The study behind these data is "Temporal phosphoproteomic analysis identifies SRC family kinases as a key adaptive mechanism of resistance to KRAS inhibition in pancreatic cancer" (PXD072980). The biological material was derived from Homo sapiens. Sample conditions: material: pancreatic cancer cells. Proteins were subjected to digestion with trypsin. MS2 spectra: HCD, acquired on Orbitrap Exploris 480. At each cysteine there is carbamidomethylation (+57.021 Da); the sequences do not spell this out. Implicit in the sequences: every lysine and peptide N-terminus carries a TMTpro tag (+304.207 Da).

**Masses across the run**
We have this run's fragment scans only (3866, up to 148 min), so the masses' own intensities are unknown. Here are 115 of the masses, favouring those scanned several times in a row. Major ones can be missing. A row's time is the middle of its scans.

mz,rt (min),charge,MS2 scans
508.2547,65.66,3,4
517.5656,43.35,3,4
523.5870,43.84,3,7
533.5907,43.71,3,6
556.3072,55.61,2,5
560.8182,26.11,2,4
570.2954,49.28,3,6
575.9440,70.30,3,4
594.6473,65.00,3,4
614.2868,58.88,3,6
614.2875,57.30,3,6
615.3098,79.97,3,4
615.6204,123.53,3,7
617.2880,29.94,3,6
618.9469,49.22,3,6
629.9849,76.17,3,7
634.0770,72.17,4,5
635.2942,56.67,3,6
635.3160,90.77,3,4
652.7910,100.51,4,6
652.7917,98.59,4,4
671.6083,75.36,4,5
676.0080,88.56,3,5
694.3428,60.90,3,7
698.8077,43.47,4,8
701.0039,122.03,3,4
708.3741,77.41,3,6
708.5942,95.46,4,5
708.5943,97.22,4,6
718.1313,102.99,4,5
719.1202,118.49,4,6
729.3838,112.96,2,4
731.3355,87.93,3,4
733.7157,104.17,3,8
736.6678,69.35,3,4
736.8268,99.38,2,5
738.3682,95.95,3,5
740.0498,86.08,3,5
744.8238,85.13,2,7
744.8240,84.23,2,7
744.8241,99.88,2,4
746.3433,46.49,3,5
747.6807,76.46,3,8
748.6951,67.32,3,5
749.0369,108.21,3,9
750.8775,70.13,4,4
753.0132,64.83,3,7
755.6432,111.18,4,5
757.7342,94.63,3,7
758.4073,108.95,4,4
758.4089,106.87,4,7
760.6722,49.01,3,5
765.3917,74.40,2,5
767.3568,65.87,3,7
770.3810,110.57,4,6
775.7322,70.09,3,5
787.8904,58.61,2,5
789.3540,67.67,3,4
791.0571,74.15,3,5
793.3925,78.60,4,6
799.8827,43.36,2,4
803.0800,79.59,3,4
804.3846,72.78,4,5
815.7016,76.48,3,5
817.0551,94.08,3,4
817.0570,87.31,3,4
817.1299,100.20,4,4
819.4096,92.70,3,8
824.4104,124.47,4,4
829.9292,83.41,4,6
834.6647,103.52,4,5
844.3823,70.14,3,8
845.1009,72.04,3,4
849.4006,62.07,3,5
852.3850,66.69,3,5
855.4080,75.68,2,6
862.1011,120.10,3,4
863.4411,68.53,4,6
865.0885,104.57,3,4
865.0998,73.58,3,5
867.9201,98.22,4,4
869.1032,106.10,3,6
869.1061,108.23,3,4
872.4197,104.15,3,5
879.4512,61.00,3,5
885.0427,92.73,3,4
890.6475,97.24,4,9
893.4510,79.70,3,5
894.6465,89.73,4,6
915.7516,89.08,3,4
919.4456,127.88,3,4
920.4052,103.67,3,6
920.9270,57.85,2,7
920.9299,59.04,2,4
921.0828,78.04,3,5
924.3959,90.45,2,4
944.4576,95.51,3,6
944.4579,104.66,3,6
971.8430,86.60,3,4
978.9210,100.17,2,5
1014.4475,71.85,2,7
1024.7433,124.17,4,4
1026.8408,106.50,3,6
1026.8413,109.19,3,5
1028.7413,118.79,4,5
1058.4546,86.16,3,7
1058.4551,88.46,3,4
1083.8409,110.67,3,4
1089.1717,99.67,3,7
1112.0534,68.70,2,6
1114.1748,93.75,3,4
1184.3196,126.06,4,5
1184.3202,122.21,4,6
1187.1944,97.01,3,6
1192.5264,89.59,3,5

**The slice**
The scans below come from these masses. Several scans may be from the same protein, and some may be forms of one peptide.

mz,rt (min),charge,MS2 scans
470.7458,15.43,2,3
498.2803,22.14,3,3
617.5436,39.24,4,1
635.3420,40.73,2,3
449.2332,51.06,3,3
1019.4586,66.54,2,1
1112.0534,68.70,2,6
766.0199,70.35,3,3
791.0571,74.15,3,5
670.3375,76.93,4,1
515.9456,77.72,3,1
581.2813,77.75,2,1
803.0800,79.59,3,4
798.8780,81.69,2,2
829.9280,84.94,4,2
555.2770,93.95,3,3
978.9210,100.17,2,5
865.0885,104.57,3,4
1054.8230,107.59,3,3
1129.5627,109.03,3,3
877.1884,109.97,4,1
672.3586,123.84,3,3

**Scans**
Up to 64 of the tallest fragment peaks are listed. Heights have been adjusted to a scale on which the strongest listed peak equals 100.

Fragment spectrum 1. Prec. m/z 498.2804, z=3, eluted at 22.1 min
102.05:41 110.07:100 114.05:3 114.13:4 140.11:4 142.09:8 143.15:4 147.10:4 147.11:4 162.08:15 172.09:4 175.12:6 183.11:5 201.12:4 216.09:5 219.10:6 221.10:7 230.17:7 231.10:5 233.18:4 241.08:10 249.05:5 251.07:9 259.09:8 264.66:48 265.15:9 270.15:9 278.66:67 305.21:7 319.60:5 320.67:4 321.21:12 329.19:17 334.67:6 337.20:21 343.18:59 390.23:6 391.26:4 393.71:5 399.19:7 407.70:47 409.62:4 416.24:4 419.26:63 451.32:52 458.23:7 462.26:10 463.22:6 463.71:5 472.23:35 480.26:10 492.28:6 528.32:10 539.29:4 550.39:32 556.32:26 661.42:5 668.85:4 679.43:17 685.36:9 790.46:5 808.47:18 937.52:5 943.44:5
Potential peptides:
* NHEEEVK [firm, 99%]
Protein: Keratin, type I cytoskeletal 18 (KRT18, P05783) (or a close relative)
Fragment assignments: 102.05 immonium E; 110.07 immonium H; 231.10 int. EE-CO; 241.08 int. EE-H2O; 259.09 int. EE; 270.15 b2-NH3 2+; 278.66 b2 2+; 305.21 tag ion; 334.67 b3-NH3 2+; 343.18 b3 2+; 391.26 a1; 399.19 b4-NH3 2+; 407.70 b4 2+; 419.26 b1; 451.32 y1; 463.22 b5-H2O 2+; 463.71 b5-NH3 2+; 472.23 b5 2+; 492.28 precursor-H2O 3+; 528.32 a2; 539.29 b2-NH3; 550.39 y2; 556.32 b2; 661.42 y3-H2O; 679.43 y3; 685.36 b3; 790.46 y4-H2O; 808.47 y4; 937.52 y5; 943.44 b5

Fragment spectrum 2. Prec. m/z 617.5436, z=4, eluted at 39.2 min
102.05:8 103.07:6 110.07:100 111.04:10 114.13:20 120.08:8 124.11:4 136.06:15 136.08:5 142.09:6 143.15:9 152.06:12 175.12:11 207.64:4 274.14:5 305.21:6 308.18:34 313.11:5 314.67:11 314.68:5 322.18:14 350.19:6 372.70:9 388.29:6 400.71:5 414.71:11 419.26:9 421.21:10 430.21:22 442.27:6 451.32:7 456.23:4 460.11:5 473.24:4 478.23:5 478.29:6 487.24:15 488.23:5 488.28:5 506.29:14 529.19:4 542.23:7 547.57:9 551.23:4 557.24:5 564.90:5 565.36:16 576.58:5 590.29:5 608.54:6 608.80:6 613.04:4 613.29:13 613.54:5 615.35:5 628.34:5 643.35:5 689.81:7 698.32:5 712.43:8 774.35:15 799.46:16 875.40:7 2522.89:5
Potential peptides:
* NSHTDNVSY(ph)EHSFNK [firm, 98%]
Protein: Adhesion G-protein coupled receptor G6 (ADGRG6, Q86SQ4)
Fragment assignments: 102.05 immonium E; 110.07 immonium H; 120.08 immonium F; 136.08 immonium Y; 305.21 tag ion; 322.18 b3 2+; 372.70 b4 2+; 419.26 b1; 421.21 b5-H2O 2+; 430.21 b5 2+; 451.32 y1; 460.11 int. SY(ph)E; 478.23 b6-H2O 2+; 478.29 a2; 487.24 b6 2+; 488.28 b2-H2O; 506.29 b2; 565.36 y2; 613.04 precursor-H2O 4+; 613.29 precursor-NH3 4+; 613.54 precursor-NH3 4+ iso1; 615.35 a3; 643.35 b3; 698.32 y8 2+; 712.43 y3; 799.46 y4

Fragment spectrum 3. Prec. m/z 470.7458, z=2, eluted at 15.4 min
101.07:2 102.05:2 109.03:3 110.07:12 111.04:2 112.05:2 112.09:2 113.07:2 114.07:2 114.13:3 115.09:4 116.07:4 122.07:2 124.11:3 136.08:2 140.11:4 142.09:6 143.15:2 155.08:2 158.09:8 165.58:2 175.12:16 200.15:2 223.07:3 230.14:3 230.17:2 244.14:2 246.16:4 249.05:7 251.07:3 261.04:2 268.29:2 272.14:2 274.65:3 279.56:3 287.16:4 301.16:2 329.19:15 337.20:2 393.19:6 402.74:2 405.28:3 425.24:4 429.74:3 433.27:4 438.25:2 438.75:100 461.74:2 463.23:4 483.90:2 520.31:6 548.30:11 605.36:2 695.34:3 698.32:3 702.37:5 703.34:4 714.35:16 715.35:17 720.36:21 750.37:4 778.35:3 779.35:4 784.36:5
Potential peptides: none found

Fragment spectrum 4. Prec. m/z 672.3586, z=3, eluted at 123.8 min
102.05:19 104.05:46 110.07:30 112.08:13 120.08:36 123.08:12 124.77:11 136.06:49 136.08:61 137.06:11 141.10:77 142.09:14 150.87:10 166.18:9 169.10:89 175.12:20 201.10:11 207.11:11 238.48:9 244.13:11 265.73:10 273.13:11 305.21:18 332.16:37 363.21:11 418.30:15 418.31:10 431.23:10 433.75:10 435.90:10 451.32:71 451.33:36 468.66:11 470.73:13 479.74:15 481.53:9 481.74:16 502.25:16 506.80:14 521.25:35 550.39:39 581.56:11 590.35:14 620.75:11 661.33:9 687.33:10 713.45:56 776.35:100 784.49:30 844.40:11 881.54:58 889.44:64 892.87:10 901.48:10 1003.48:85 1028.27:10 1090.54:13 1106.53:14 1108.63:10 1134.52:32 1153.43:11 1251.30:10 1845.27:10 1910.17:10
Potential peptides:
* LY(ph)DLNMPAYVK [firm, 99%]
Protein: SH2/SH3 adapter protein NCK1 (NCK1, P16333)
Fragment assignments: 104.05 immonium M; 136.08 immonium Y; 141.10 int. PA-CO; 169.10 int. PA; 305.21 tag ion; 332.16 int. PAY; 418.30 b1; 431.23 int. PAYV; 451.32 y1; 506.80 y6 2+; 550.39 y2; 661.33 b2; 713.45 y3; 776.35 b3; 784.49 y4; 881.54 y5; 889.44 b4; 1003.48 b5; 1106.53 a6; 1134.52 b6

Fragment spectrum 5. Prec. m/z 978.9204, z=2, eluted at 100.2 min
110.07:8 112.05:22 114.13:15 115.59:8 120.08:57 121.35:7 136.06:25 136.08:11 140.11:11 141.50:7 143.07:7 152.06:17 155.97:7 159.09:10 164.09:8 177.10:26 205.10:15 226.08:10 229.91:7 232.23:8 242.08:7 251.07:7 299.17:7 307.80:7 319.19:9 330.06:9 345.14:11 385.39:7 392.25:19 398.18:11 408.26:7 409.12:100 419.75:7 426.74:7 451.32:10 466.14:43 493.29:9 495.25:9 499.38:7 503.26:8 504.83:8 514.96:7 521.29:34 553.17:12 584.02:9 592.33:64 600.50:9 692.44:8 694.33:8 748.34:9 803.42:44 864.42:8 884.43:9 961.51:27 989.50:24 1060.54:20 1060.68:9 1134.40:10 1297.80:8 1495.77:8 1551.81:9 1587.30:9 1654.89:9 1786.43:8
Potential peptides:
* SEAPNWATQDSGFY(ph) [firm, 99%]
Protein: Eukaryotic translation initiation factor 3 subunit E (EIF3E, P60228)
Fragment assignments: 120.08 immonium F; 136.08 immonium Y; 159.09 immonium W; 177.10 int. GF-CO; 205.10 int. GF; 345.14 int. TQD; 392.25 b1; 398.18 int. PNW; 409.12 y2; 466.14 y3; 493.29 a2; 521.29 b2; 553.17 y4; 592.33 b3; 803.42 b5; 961.51 a6; 989.50 b6; 1060.54 b7

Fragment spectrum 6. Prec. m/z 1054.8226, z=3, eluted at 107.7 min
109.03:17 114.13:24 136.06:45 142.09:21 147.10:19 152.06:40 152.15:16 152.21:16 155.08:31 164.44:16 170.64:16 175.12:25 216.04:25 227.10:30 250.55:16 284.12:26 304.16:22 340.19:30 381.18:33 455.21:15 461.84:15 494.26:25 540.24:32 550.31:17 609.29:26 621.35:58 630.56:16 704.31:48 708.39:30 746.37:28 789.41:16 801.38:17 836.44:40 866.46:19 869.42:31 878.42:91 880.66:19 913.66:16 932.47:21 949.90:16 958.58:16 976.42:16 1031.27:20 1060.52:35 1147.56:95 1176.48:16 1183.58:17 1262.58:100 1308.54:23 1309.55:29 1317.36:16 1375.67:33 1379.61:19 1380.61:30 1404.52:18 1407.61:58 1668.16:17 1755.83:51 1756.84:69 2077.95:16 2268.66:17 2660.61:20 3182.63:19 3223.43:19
Potential peptides:
* GSTASQY(ph)DNVPGPELDSGASVEEALER [firm, 99%]
Protein: USP6 N-terminal-like protein (USP6NL, Q92738)
Fragment assignments: 155.08 int. PG; 175.12 y1; 216.04 immonium Y(ph); 227.10 int. PE; 284.12 int. GPE; 304.16 y2; 340.19 int. PEL; 381.18 int. PGPE; 455.21 int. PELD; 494.26 int. PGPEL; 550.31 b3; 609.29 int. PGPELD; 621.35 b4; 708.39 b5; 746.37 y6; 801.38 y15 2+; 836.44 b6; 869.42 y17-H2O 2+; 878.42 y17 2+; 932.47 y8; 1060.52 y10; 1147.56 y11; 1176.48 b8-H2O; 1262.58 y12; 1308.54 b9; 1309.55 b9 iso1; 1375.67 y13; 1379.61 a10; 1380.61 a10 iso1; 1407.61 b10; 1755.83 y17; 1756.84 y17 iso1

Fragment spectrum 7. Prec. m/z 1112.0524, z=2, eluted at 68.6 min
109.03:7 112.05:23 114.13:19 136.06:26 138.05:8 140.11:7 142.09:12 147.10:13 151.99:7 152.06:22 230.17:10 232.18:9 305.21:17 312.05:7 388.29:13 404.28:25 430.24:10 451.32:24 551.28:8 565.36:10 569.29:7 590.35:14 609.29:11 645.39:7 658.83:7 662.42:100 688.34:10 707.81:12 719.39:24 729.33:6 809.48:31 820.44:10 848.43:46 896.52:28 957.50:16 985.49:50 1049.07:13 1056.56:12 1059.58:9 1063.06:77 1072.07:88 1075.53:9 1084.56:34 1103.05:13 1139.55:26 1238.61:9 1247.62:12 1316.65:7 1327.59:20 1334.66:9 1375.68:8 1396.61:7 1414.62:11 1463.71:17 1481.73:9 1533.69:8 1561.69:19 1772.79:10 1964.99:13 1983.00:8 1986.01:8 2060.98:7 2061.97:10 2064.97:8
Potential peptides:
* VGEEEHVY(ph)SFPNK [firm, 99%]
Protein: Paxillin (PXN, P49023)
Fragment assignments: 305.21 tag ion; 404.28 b1; 451.32 y1; 565.36 y2; 590.35 b3; 645.39 y3-NH3; 662.42 y3; 688.34 y8 2+; 707.81 b9 2+; 719.39 b4; 809.48 y4; 820.44 a5; 848.43 b5; 896.52 y5; 957.50 a6; 985.49 b6; 1056.56 a7; 1063.06 precursor-H3PO4 2+; 1084.56 b7; 1103.05 precursor-H2O 2+; 1139.55 y6; 1238.61 y7; 1327.59 b8; 1375.68 y8; 1396.61 b9-H2O; 1414.62 b9; 1533.69 a10; 1561.69 b10; 1772.79 b12

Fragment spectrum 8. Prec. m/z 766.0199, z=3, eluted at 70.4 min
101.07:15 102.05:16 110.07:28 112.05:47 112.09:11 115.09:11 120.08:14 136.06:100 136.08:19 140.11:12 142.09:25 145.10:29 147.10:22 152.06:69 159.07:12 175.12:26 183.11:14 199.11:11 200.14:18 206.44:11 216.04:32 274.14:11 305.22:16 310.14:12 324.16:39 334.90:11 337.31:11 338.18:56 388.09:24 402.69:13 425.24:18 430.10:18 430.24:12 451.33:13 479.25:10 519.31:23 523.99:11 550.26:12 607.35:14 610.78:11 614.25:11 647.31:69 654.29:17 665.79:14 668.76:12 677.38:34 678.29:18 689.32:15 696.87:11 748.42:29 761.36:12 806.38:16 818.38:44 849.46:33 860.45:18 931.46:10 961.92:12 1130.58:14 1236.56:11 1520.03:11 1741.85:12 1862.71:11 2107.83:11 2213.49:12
Potential peptides:
* VDSAATSGY(ph)EIGNPPDYR [good, 95%]
Protein: Low molecular weight phosphotyrosine protein phosphatase (ACP1, P24666)
Fragment assignments: 102.05 immonium E; 112.09 immonium R-NH3; 136.08 immonium Y; 175.12 y1; 216.04 immonium Y(ph); 305.22 tag ion; 310.14 int. PPD; 324.16 y5 2+; 338.18 y2; 388.09 int. SGY(ph); 430.10 int. GY(ph)E; 519.31 b2; 550.26 y4; 647.31 y5; 677.38 b4; 748.42 b5; 761.36 y6; 818.38 y7; 849.46 b6; 931.46 y8

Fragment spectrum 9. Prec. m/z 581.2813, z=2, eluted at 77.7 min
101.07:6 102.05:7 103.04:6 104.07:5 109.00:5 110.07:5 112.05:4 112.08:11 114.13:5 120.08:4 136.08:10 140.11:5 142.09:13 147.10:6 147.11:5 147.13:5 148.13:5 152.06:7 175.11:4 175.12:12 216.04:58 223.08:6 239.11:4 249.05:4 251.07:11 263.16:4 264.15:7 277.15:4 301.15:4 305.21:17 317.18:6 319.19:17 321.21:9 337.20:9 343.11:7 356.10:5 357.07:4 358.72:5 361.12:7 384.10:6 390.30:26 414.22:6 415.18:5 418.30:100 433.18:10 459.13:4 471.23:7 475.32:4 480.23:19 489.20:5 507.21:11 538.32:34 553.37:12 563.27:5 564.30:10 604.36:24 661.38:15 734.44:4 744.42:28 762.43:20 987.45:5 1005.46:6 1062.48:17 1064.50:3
Potential peptides: none found

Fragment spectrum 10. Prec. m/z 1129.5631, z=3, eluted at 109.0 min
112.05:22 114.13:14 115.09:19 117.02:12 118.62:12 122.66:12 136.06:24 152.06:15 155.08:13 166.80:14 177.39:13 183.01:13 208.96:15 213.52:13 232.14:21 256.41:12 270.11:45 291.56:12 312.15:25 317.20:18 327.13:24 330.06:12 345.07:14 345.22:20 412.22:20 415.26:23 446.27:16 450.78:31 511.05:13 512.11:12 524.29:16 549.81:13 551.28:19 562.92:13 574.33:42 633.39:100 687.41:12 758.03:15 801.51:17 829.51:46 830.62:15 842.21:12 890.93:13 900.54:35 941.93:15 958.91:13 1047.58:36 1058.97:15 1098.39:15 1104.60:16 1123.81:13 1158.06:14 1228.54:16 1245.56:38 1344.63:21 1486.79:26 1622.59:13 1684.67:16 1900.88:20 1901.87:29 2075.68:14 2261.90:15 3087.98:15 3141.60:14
Potential peptides:
* TVQPVAM(ox)GPDGLPVDASSVSNNY(ph)IQTLGR [good, 90%]
Protein: Catenin delta-1 (CTNND1, O60716)
Fragment assignments: 232.14 y2; 270.11 int. GPD; 312.15 int. PVD; 327.13 int. GPDG; 345.22 y3; 446.27 y4; 574.33 y5; 633.39 b3; 687.41 y6; 801.51 a5; 829.51 b5; 900.54 b6; 941.93 y17-H2O 2+; 1047.58 b7; 1104.60 b8; 1228.54 y10-NH3; 1245.56 y10; 1344.63 y11; 1486.79 b12; 1900.88 y17; 1901.87 y17 iso1

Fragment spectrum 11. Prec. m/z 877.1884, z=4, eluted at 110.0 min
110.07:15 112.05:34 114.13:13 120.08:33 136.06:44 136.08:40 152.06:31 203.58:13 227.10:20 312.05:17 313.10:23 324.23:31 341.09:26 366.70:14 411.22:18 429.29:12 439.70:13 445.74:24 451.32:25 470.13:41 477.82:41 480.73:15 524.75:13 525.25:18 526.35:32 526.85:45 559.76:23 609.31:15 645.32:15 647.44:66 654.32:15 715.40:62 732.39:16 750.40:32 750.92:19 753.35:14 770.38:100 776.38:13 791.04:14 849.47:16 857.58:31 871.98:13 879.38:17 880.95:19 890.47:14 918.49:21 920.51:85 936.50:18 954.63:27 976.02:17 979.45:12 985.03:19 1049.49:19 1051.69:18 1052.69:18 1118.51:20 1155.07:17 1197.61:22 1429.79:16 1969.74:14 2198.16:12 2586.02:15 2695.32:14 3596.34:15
Potential peptides:
* QESTVSFNPY(ph)EPELAPWAADKGPQR [good, 90%]
Protein: Tyrosine-protein kinase SYK (SYK, P43405)
Fragment assignments: 120.08 immonium F; 136.08 immonium Y; 411.22 int. PELA; 470.13 int. PY(ph)E; 715.40 y10 2+; 732.39 b4-H2O; 750.40 b4; 750.92 y11 2+; 770.38 y17 3+; 849.47 b5; 871.98 y13 2+; 918.49 b6-H2O; 920.51 y14 2+; 936.50 b6; 976.02 y15-H2O 2+; 985.03 y15 2+; 1155.07 y17 2+; 1197.61 b8; 1429.79 y10

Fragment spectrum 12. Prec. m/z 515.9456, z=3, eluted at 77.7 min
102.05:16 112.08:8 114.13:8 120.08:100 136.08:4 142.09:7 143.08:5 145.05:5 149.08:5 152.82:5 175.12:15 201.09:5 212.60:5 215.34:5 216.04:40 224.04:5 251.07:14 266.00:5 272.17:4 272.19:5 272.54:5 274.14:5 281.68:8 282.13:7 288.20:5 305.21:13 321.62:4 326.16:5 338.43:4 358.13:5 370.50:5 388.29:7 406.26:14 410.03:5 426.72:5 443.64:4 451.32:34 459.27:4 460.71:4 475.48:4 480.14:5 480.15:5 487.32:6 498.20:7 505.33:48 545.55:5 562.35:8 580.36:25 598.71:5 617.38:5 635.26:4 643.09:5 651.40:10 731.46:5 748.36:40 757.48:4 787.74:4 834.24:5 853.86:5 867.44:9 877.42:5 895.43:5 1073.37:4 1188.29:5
Potential peptides:
* TVY(ph)FAEK [firm, 99%]
Protein: Cysteine-rich protein 2 (CRIP2, P52943)
Fragment assignments: 102.05 immonium E; 120.08 immonium F; 136.08 immonium Y; 201.09 int. AE; 216.04 immonium Y(ph); 281.68 y2-H2O 2+; 305.21 tag ion; 406.26 b1; 451.32 y1; 487.32 b2-H2O; 505.33 b2; 562.35 y2-H2O; 580.36 y2; 651.40 y3; 748.36 b3; 867.44 a4; 877.42 b4-H2O; 895.43 b4

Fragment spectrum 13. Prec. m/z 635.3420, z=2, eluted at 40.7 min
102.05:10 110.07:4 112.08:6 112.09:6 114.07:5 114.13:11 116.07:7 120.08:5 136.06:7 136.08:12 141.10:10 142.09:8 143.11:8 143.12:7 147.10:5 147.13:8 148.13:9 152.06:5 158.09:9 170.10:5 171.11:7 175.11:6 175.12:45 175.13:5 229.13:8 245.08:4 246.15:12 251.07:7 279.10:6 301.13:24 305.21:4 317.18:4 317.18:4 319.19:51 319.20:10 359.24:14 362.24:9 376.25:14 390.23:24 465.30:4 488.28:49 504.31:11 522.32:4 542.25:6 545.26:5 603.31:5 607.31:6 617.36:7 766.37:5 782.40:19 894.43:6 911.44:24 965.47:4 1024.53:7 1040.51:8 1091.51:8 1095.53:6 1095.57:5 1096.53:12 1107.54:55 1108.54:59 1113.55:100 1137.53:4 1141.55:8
Potential peptides:
* AQYDELAR [firm, 99%]
Protein: Keratin, type I cytoskeletal 18 (KRT18, P05783) (or a close relative)
Fragment assignments: 102.05 immonium E; 112.09 immonium R-NH3; 136.08 immonium Y; 158.09 y1-NH3; 175.12 y1; 229.13 y2-NH3; 305.21 tag ion; 359.24 y3; 376.25 b1; 488.28 y4; 504.31 b2; 603.31 y5; 766.37 y6; 782.40 b4; 894.43 y7; 911.44 b5; 1024.53 b6; 1095.57 b7

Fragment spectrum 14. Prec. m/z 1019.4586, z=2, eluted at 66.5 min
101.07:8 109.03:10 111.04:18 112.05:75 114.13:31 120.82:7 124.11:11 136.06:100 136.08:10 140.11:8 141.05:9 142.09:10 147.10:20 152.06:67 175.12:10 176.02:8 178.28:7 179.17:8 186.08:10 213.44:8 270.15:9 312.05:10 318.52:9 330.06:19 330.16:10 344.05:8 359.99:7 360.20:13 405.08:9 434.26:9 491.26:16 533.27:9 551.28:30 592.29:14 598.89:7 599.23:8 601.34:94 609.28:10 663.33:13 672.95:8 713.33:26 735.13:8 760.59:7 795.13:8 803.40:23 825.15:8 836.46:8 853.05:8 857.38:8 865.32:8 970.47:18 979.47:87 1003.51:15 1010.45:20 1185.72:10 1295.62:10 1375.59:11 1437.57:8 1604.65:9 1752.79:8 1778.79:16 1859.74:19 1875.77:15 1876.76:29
Potential peptides:
* ENDY(ph)ESISDLQQGR [firm, 99%]
Protein: Phosphoprotein associated with glycosphingolipid-enriched microdomains 1 (PAG1, Q9NWQ8)
Fragment assignments: 101.07 immonium Q; 136.08 immonium Y; 175.12 y1; 360.20 y3; 434.26 b1; 601.34 y5; 663.33 b3; 803.40 y7; 970.47 precursor-H3PO4 2+; 1003.51 y9; 1010.45 precursor-H2O 2+; 1375.59 y11; 1437.57 b9; 1604.65 y13

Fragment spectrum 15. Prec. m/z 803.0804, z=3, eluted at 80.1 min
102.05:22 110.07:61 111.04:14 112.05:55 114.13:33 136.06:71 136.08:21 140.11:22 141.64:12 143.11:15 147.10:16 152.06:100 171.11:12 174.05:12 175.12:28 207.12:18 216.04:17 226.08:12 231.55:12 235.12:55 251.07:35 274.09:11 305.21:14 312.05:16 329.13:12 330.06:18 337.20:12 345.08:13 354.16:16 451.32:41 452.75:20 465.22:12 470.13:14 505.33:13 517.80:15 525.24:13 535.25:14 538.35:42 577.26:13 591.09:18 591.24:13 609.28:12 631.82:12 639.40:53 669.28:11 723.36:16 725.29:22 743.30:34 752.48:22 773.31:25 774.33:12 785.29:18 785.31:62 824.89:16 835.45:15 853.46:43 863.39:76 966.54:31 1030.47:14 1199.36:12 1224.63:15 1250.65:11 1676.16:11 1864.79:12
Potential peptides:
* SLSSSSIGSNSTY(ph)LTSK [good, 90%]
Protein: Adhesion G-protein coupled receptor G6 (ADGRG6, Q86SQ4)
Fragment assignments: 136.08 immonium Y; 216.04 immonium Y(ph); 305.21 tag ion; 451.32 y1; 505.33 b2; 538.35 y2; 639.40 y3; 752.48 y4; 835.45 b6-H2O; 853.46 b6; 966.54 b7; 1224.63 b10

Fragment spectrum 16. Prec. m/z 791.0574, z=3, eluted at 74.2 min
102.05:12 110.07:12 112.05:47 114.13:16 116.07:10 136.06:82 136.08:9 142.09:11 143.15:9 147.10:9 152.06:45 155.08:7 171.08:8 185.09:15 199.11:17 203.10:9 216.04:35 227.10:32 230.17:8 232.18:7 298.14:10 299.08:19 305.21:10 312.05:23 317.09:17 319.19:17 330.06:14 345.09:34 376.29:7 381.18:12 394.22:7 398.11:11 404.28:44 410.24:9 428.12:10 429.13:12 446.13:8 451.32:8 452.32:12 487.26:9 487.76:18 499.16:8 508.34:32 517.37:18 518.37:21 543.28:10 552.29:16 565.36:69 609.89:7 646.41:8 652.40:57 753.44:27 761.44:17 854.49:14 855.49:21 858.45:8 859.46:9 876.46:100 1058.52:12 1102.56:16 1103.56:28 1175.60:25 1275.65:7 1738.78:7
Potential peptides:
* VLEDDPEATY(ph)TTSGGK [fair, 75%]
* VLEDDPEAT(ph)YTTSGGK [speculative, 20%]
These differ only in where the modification sits.
Protein: Ephrin type-A receptor 2 (EPHA2, P29317)
Fragment assignments under the best match: 102.05 immonium E; 136.08 immonium Y; 216.04 immonium Y(ph); 298.14 int. PEA; 305.21 tag ion; 376.29 a1; 404.28 b1; 428.12 int. TY(ph)T-H2O; 446.13 int. TY(ph)T; 451.32 y1; 508.34 y2; 517.37 b2; 565.36 y3; 646.41 b3; 652.40 y4; 753.44 y5; 761.44 b4; 854.49 y6; 858.45 b5-H2O; 876.46 b5; 1102.56 b7

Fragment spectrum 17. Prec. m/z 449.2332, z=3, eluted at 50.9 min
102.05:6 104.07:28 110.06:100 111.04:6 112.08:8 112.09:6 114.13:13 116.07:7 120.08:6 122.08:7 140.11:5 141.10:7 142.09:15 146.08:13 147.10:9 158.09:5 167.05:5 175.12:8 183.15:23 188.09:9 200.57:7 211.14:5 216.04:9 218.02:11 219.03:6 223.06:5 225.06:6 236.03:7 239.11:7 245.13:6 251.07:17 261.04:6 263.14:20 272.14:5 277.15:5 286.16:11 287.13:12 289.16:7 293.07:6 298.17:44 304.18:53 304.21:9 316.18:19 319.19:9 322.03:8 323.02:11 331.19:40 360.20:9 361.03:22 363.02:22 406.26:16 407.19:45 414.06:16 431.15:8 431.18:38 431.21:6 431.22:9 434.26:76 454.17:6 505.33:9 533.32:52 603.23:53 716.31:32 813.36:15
Potential peptides:
* EVPIY(ph)ANR [firm, 99%]
Protein: Disintegrin and metalloproteinase domain-containing protein 9 (ADAM9, Q13443)
Fragment assignments: 102.05 immonium E; 112.09 immonium R-NH3; 158.09 y1-NH3; 175.12 y1; 216.04 immonium Y(ph); 272.14 y2-NH3; 289.16 y2; 360.20 y3; 406.26 a1; 407.19 y6 2+; 434.26 b1; 454.17 int. PIY(ph); 505.33 a2; 533.32 b2; 603.23 y4; 716.31 y5; 813.36 y6

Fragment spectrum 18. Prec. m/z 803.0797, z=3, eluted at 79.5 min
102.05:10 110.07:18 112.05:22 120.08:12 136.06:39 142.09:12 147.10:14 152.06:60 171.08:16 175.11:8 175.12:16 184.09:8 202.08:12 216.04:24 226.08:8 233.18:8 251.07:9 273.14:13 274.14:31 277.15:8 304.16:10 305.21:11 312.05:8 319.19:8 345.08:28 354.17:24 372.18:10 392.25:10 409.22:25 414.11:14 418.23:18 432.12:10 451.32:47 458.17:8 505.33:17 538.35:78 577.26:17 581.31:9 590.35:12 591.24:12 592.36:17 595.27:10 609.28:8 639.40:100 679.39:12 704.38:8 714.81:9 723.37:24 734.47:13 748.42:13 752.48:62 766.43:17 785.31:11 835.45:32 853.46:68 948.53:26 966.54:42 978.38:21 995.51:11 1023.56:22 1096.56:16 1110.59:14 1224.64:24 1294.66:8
Same precursor as scan 15. Recurring here: that scan's b2, b6, b7, b10, y1, y2, y3 and y4.
Potential peptides:
* SLSSSSIGSNSTY(ph)LTSK [firm, 98%]
Protein: Adhesion G-protein coupled receptor G6 (ADGRG6, Q86SQ4)
Fragment assignments: 202.08 int. SN; 216.04 immonium Y(ph); 305.21 tag ion; 345.08 int. TY(ph); 392.25 b1; 414.11 int. STY(ph)-H2O; 432.12 int. STY(ph); 451.32 y1; 458.17 int. TY(ph)L; 505.33 b2; 538.35 y2; 592.36 b3; 639.40 y3; 679.39 b4; 734.47 y4-H2O; 748.42 b5-H2O; 752.48 y4; 766.43 b5; 835.45 b6-H2O; 853.46 b6; 948.53 b7-H2O; 966.54 b7; 995.51 y5; 1023.56 b8; 1096.56 y6; 1110.59 b9; 1224.64 b10

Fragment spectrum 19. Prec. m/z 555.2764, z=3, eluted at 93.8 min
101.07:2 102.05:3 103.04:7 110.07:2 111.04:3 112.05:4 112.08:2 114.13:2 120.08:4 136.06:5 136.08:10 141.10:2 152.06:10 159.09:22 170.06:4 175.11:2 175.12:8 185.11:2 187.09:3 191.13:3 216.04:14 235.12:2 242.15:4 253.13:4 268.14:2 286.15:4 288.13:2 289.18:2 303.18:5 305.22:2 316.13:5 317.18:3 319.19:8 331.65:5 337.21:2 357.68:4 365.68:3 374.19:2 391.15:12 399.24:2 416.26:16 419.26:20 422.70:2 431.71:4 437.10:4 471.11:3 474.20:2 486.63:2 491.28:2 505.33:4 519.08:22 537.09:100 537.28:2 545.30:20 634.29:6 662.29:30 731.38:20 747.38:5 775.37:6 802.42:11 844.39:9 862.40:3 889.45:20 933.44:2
Potential peptides:
* NY(ph)ISAWELQR [firm, 99%]
Protein: WD repeat-containing protein 18 (WDR18, Q9BV38)
Fragment assignments: 101.07 immonium Q; 102.05 immonium E; 136.08 immonium Y; 159.09 immonium W; 175.12 y1; 216.04 immonium Y(ph); 242.15 int. LQ; 286.15 y2-NH3; 288.13 int. WE-CO; 303.18 y2; 305.22 tag ion; 316.13 int. WE; 357.68 y5-NH3 2+; 399.24 y3-NH3; 416.26 y3; 419.26 b1; 474.20 int. SAWE; 545.30 y4; 634.29 a2; 662.29 b2; 731.38 y5; 747.38 a3; 775.37 b3; 802.42 y6; 844.39 b4-H2O; 862.40 b4; 889.45 y7; 933.44 b5

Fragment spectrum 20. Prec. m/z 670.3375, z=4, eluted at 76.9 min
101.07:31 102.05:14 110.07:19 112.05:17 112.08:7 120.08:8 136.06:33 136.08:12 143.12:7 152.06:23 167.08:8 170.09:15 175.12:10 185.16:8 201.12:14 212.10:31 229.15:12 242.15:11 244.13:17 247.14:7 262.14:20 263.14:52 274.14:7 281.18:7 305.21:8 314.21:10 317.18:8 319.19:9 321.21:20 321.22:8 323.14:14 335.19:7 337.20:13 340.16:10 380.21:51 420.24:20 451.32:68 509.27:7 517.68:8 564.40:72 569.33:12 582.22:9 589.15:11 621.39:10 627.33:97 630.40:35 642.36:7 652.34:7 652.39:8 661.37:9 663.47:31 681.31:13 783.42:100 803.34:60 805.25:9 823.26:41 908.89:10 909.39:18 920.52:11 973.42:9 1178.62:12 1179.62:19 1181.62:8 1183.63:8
Potential peptides:
* TYVDPHTY(ph)EDPNQAVLK [firm, 99%]
Protein: Ephrin type-A receptor 2 (EPHA2, P29317)
Fragment assignments: 101.07 immonium Q; 102.05 immonium E; 110.07 immonium H; 136.08 immonium Y; 305.21 tag ion; 340.16 int. PNQ; 451.32 y1; 509.27 b6 2+; 564.40 y2; 569.33 b2; 589.15 int. TY(ph)ED; 663.47 y3; 681.31 b8 2+; 783.42 b4; 803.34 b10 2+; 823.26 int. PHTY(ph)ED; 908.89 b12 2+; 909.39 b12 2+ iso1

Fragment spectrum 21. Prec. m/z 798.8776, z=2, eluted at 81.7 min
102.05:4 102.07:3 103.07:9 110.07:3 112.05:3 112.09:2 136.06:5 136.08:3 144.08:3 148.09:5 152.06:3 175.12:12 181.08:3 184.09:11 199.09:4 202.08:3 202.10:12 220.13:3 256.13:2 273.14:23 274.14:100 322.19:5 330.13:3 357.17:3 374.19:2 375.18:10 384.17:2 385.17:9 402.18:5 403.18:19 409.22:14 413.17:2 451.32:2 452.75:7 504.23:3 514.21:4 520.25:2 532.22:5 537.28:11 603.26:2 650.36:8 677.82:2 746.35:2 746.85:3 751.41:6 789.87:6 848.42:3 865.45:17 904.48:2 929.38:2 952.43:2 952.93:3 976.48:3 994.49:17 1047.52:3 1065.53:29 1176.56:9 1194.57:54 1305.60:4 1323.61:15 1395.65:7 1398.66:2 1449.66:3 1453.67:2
Potential peptides: no confident match

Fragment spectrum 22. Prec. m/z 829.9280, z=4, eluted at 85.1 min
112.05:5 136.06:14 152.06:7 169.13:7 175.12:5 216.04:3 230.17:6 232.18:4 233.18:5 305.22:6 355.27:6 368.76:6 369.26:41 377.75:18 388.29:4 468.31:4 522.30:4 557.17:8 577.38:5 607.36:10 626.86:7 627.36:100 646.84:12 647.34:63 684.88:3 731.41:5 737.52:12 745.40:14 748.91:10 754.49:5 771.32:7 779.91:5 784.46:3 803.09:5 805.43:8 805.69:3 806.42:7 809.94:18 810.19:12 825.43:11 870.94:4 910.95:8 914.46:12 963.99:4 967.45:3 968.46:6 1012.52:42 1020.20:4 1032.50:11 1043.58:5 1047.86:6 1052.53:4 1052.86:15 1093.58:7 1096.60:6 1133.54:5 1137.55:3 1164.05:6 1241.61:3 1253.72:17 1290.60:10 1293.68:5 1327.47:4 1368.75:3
Potential peptides:
* KPTY(ph)DPVSEDQDPLSSDFKR [firm, 99%]
Protein: Activated CDC42 kinase 1 (TNK2, Q07912)
Fragment assignments: 175.12 y1; 216.04 immonium Y(ph); 305.22 tag ion; 369.26 b1 2+; 377.75 y3 2+; 468.31 b3 2+; 522.30 y6 2+; 557.17 int. PTY(ph)D; 627.36 y8 2+; 647.34 b5 2+; 684.88 y9 2+; 737.52 b1; 745.40 b7 2+; 748.91 y10 2+; 754.49 y3; 779.91 b8-H2O 2+; 805.43 precursor-H3PO4 4+; 805.69 precursor-H3PO4 4+ iso1; 806.42 y11 2+; 825.43 precursor-H2O 4+; 870.94 y12 2+; 910.95 b10 2+; 914.46 y13 2+; 963.99 y14 2+; 1012.52 y15 2+; 1032.50 b12 2+; 1043.58 y6; 1253.72 y8; 1290.60 y19 2+; 1293.68 b5; 1368.75 y9

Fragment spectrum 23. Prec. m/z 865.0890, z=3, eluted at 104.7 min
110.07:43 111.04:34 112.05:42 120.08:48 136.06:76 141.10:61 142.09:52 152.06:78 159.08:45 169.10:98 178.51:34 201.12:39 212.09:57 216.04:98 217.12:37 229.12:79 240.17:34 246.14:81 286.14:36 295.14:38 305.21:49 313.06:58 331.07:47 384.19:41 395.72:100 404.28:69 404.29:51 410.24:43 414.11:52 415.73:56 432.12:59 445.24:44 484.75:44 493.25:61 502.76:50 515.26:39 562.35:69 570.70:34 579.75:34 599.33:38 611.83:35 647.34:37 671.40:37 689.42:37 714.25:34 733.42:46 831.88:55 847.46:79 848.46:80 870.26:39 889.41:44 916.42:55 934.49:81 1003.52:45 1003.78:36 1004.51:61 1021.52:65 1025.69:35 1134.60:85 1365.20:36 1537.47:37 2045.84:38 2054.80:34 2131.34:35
Potential peptides:
* VSAGNGGSSLSY(ph)TNPAVAATSANL [good, 85%]
Protein: Mucin-1 (MUC1, P15941)
Fragment assignments: 216.04 immonium Y(ph); 229.12 y2-NH3; 246.14 y2; 305.21 tag ion; 384.19 int. TNPA; 404.28 b1; 410.24 int. PAVAA; 414.11 int. SY(ph)T-H2O; 432.12 int. SY(ph)T; 562.35 b3; 647.34 y7; 733.42 b5; 847.46 b7; 848.46 b7 iso1; 934.49 b8; 1003.52 b9-H2O; 1021.52 b9; 1134.60 b10

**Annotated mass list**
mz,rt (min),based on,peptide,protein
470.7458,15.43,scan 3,unassigned,-
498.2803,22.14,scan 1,NHEEEVK,KRT18 (or a close relative)
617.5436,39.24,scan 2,NSHTDNVSY(ph)EHSFNK,ADGRG6
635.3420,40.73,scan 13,AQYDELAR,KRT18 (or a close relative)
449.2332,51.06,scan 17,EVPIY(ph)ANR,ADAM9
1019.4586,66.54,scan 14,ENDY(ph)ESISDLQQGR,PAG1
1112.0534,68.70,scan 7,VGEEEHVY(ph)SFPNK,PXN
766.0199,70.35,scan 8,VDSAATSGY(ph)EIGNPPDYR,ACP1
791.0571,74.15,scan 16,VLEDDPEATY(ph)TTSGGK (site uncertain),EPHA2
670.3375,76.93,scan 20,TYVDPHTY(ph)EDPNQAVLK,EPHA2
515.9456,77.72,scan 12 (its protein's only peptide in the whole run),TVY(ph)FAEK,CRIP2 (rests on one peptide)
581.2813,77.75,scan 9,unassigned,-
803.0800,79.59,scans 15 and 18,SLSSSSIGSNSTY(ph)LTSK,ADGRG6
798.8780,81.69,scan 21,unassigned,-
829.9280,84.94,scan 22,KPTY(ph)DPVSEDQDPLSSDFKR,TNK2
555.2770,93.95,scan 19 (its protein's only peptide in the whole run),NY(ph)ISAWELQR,WDR18 (rests on one peptide)
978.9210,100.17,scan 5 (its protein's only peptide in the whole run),SEAPNWATQDSGFY(ph),EIF3E (rests on one peptide)
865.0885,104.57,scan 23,VSAGNGGSSLSY(ph)TNPAVAATSANL,MUC1
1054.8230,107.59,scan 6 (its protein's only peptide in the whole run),GSTASQY(ph)DNVPGPELDSGASVEEALER,USP6NL (rests on one peptide)
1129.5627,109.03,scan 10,TVQPVAM(ox)GPDGLPVDASSVSNNY(ph)IQTLGR,CTNND1
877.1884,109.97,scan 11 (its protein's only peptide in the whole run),QESTVSFNPY(ph)EPELAPWAADKGPQR,SYK (rests on one peptide)
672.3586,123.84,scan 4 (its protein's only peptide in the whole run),LY(ph)DLNMPAYVK,NCK1 (rests on one peptide)

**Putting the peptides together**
- Scans 1 and 13: 2 peptides of Keratin, type I cytoskeletal 18 (KRT18, P05783). These scans cover residues 216-222 and 254-261 of its 430 residues.
- Scans 2, 15 and 18: 2 peptides of Adhesion G-protein coupled receptor G6 (ADGRG6, Q86SQ4). These scans cover residues 1160-1176 and 1188-1202 of its 1221 residues.
- Scans 16 and 20: 2 peptides of Ephrin type-A receptor 2 (EPHA2, P29317). These scans cover residues 587-603 and 763-778 of its 976 residues.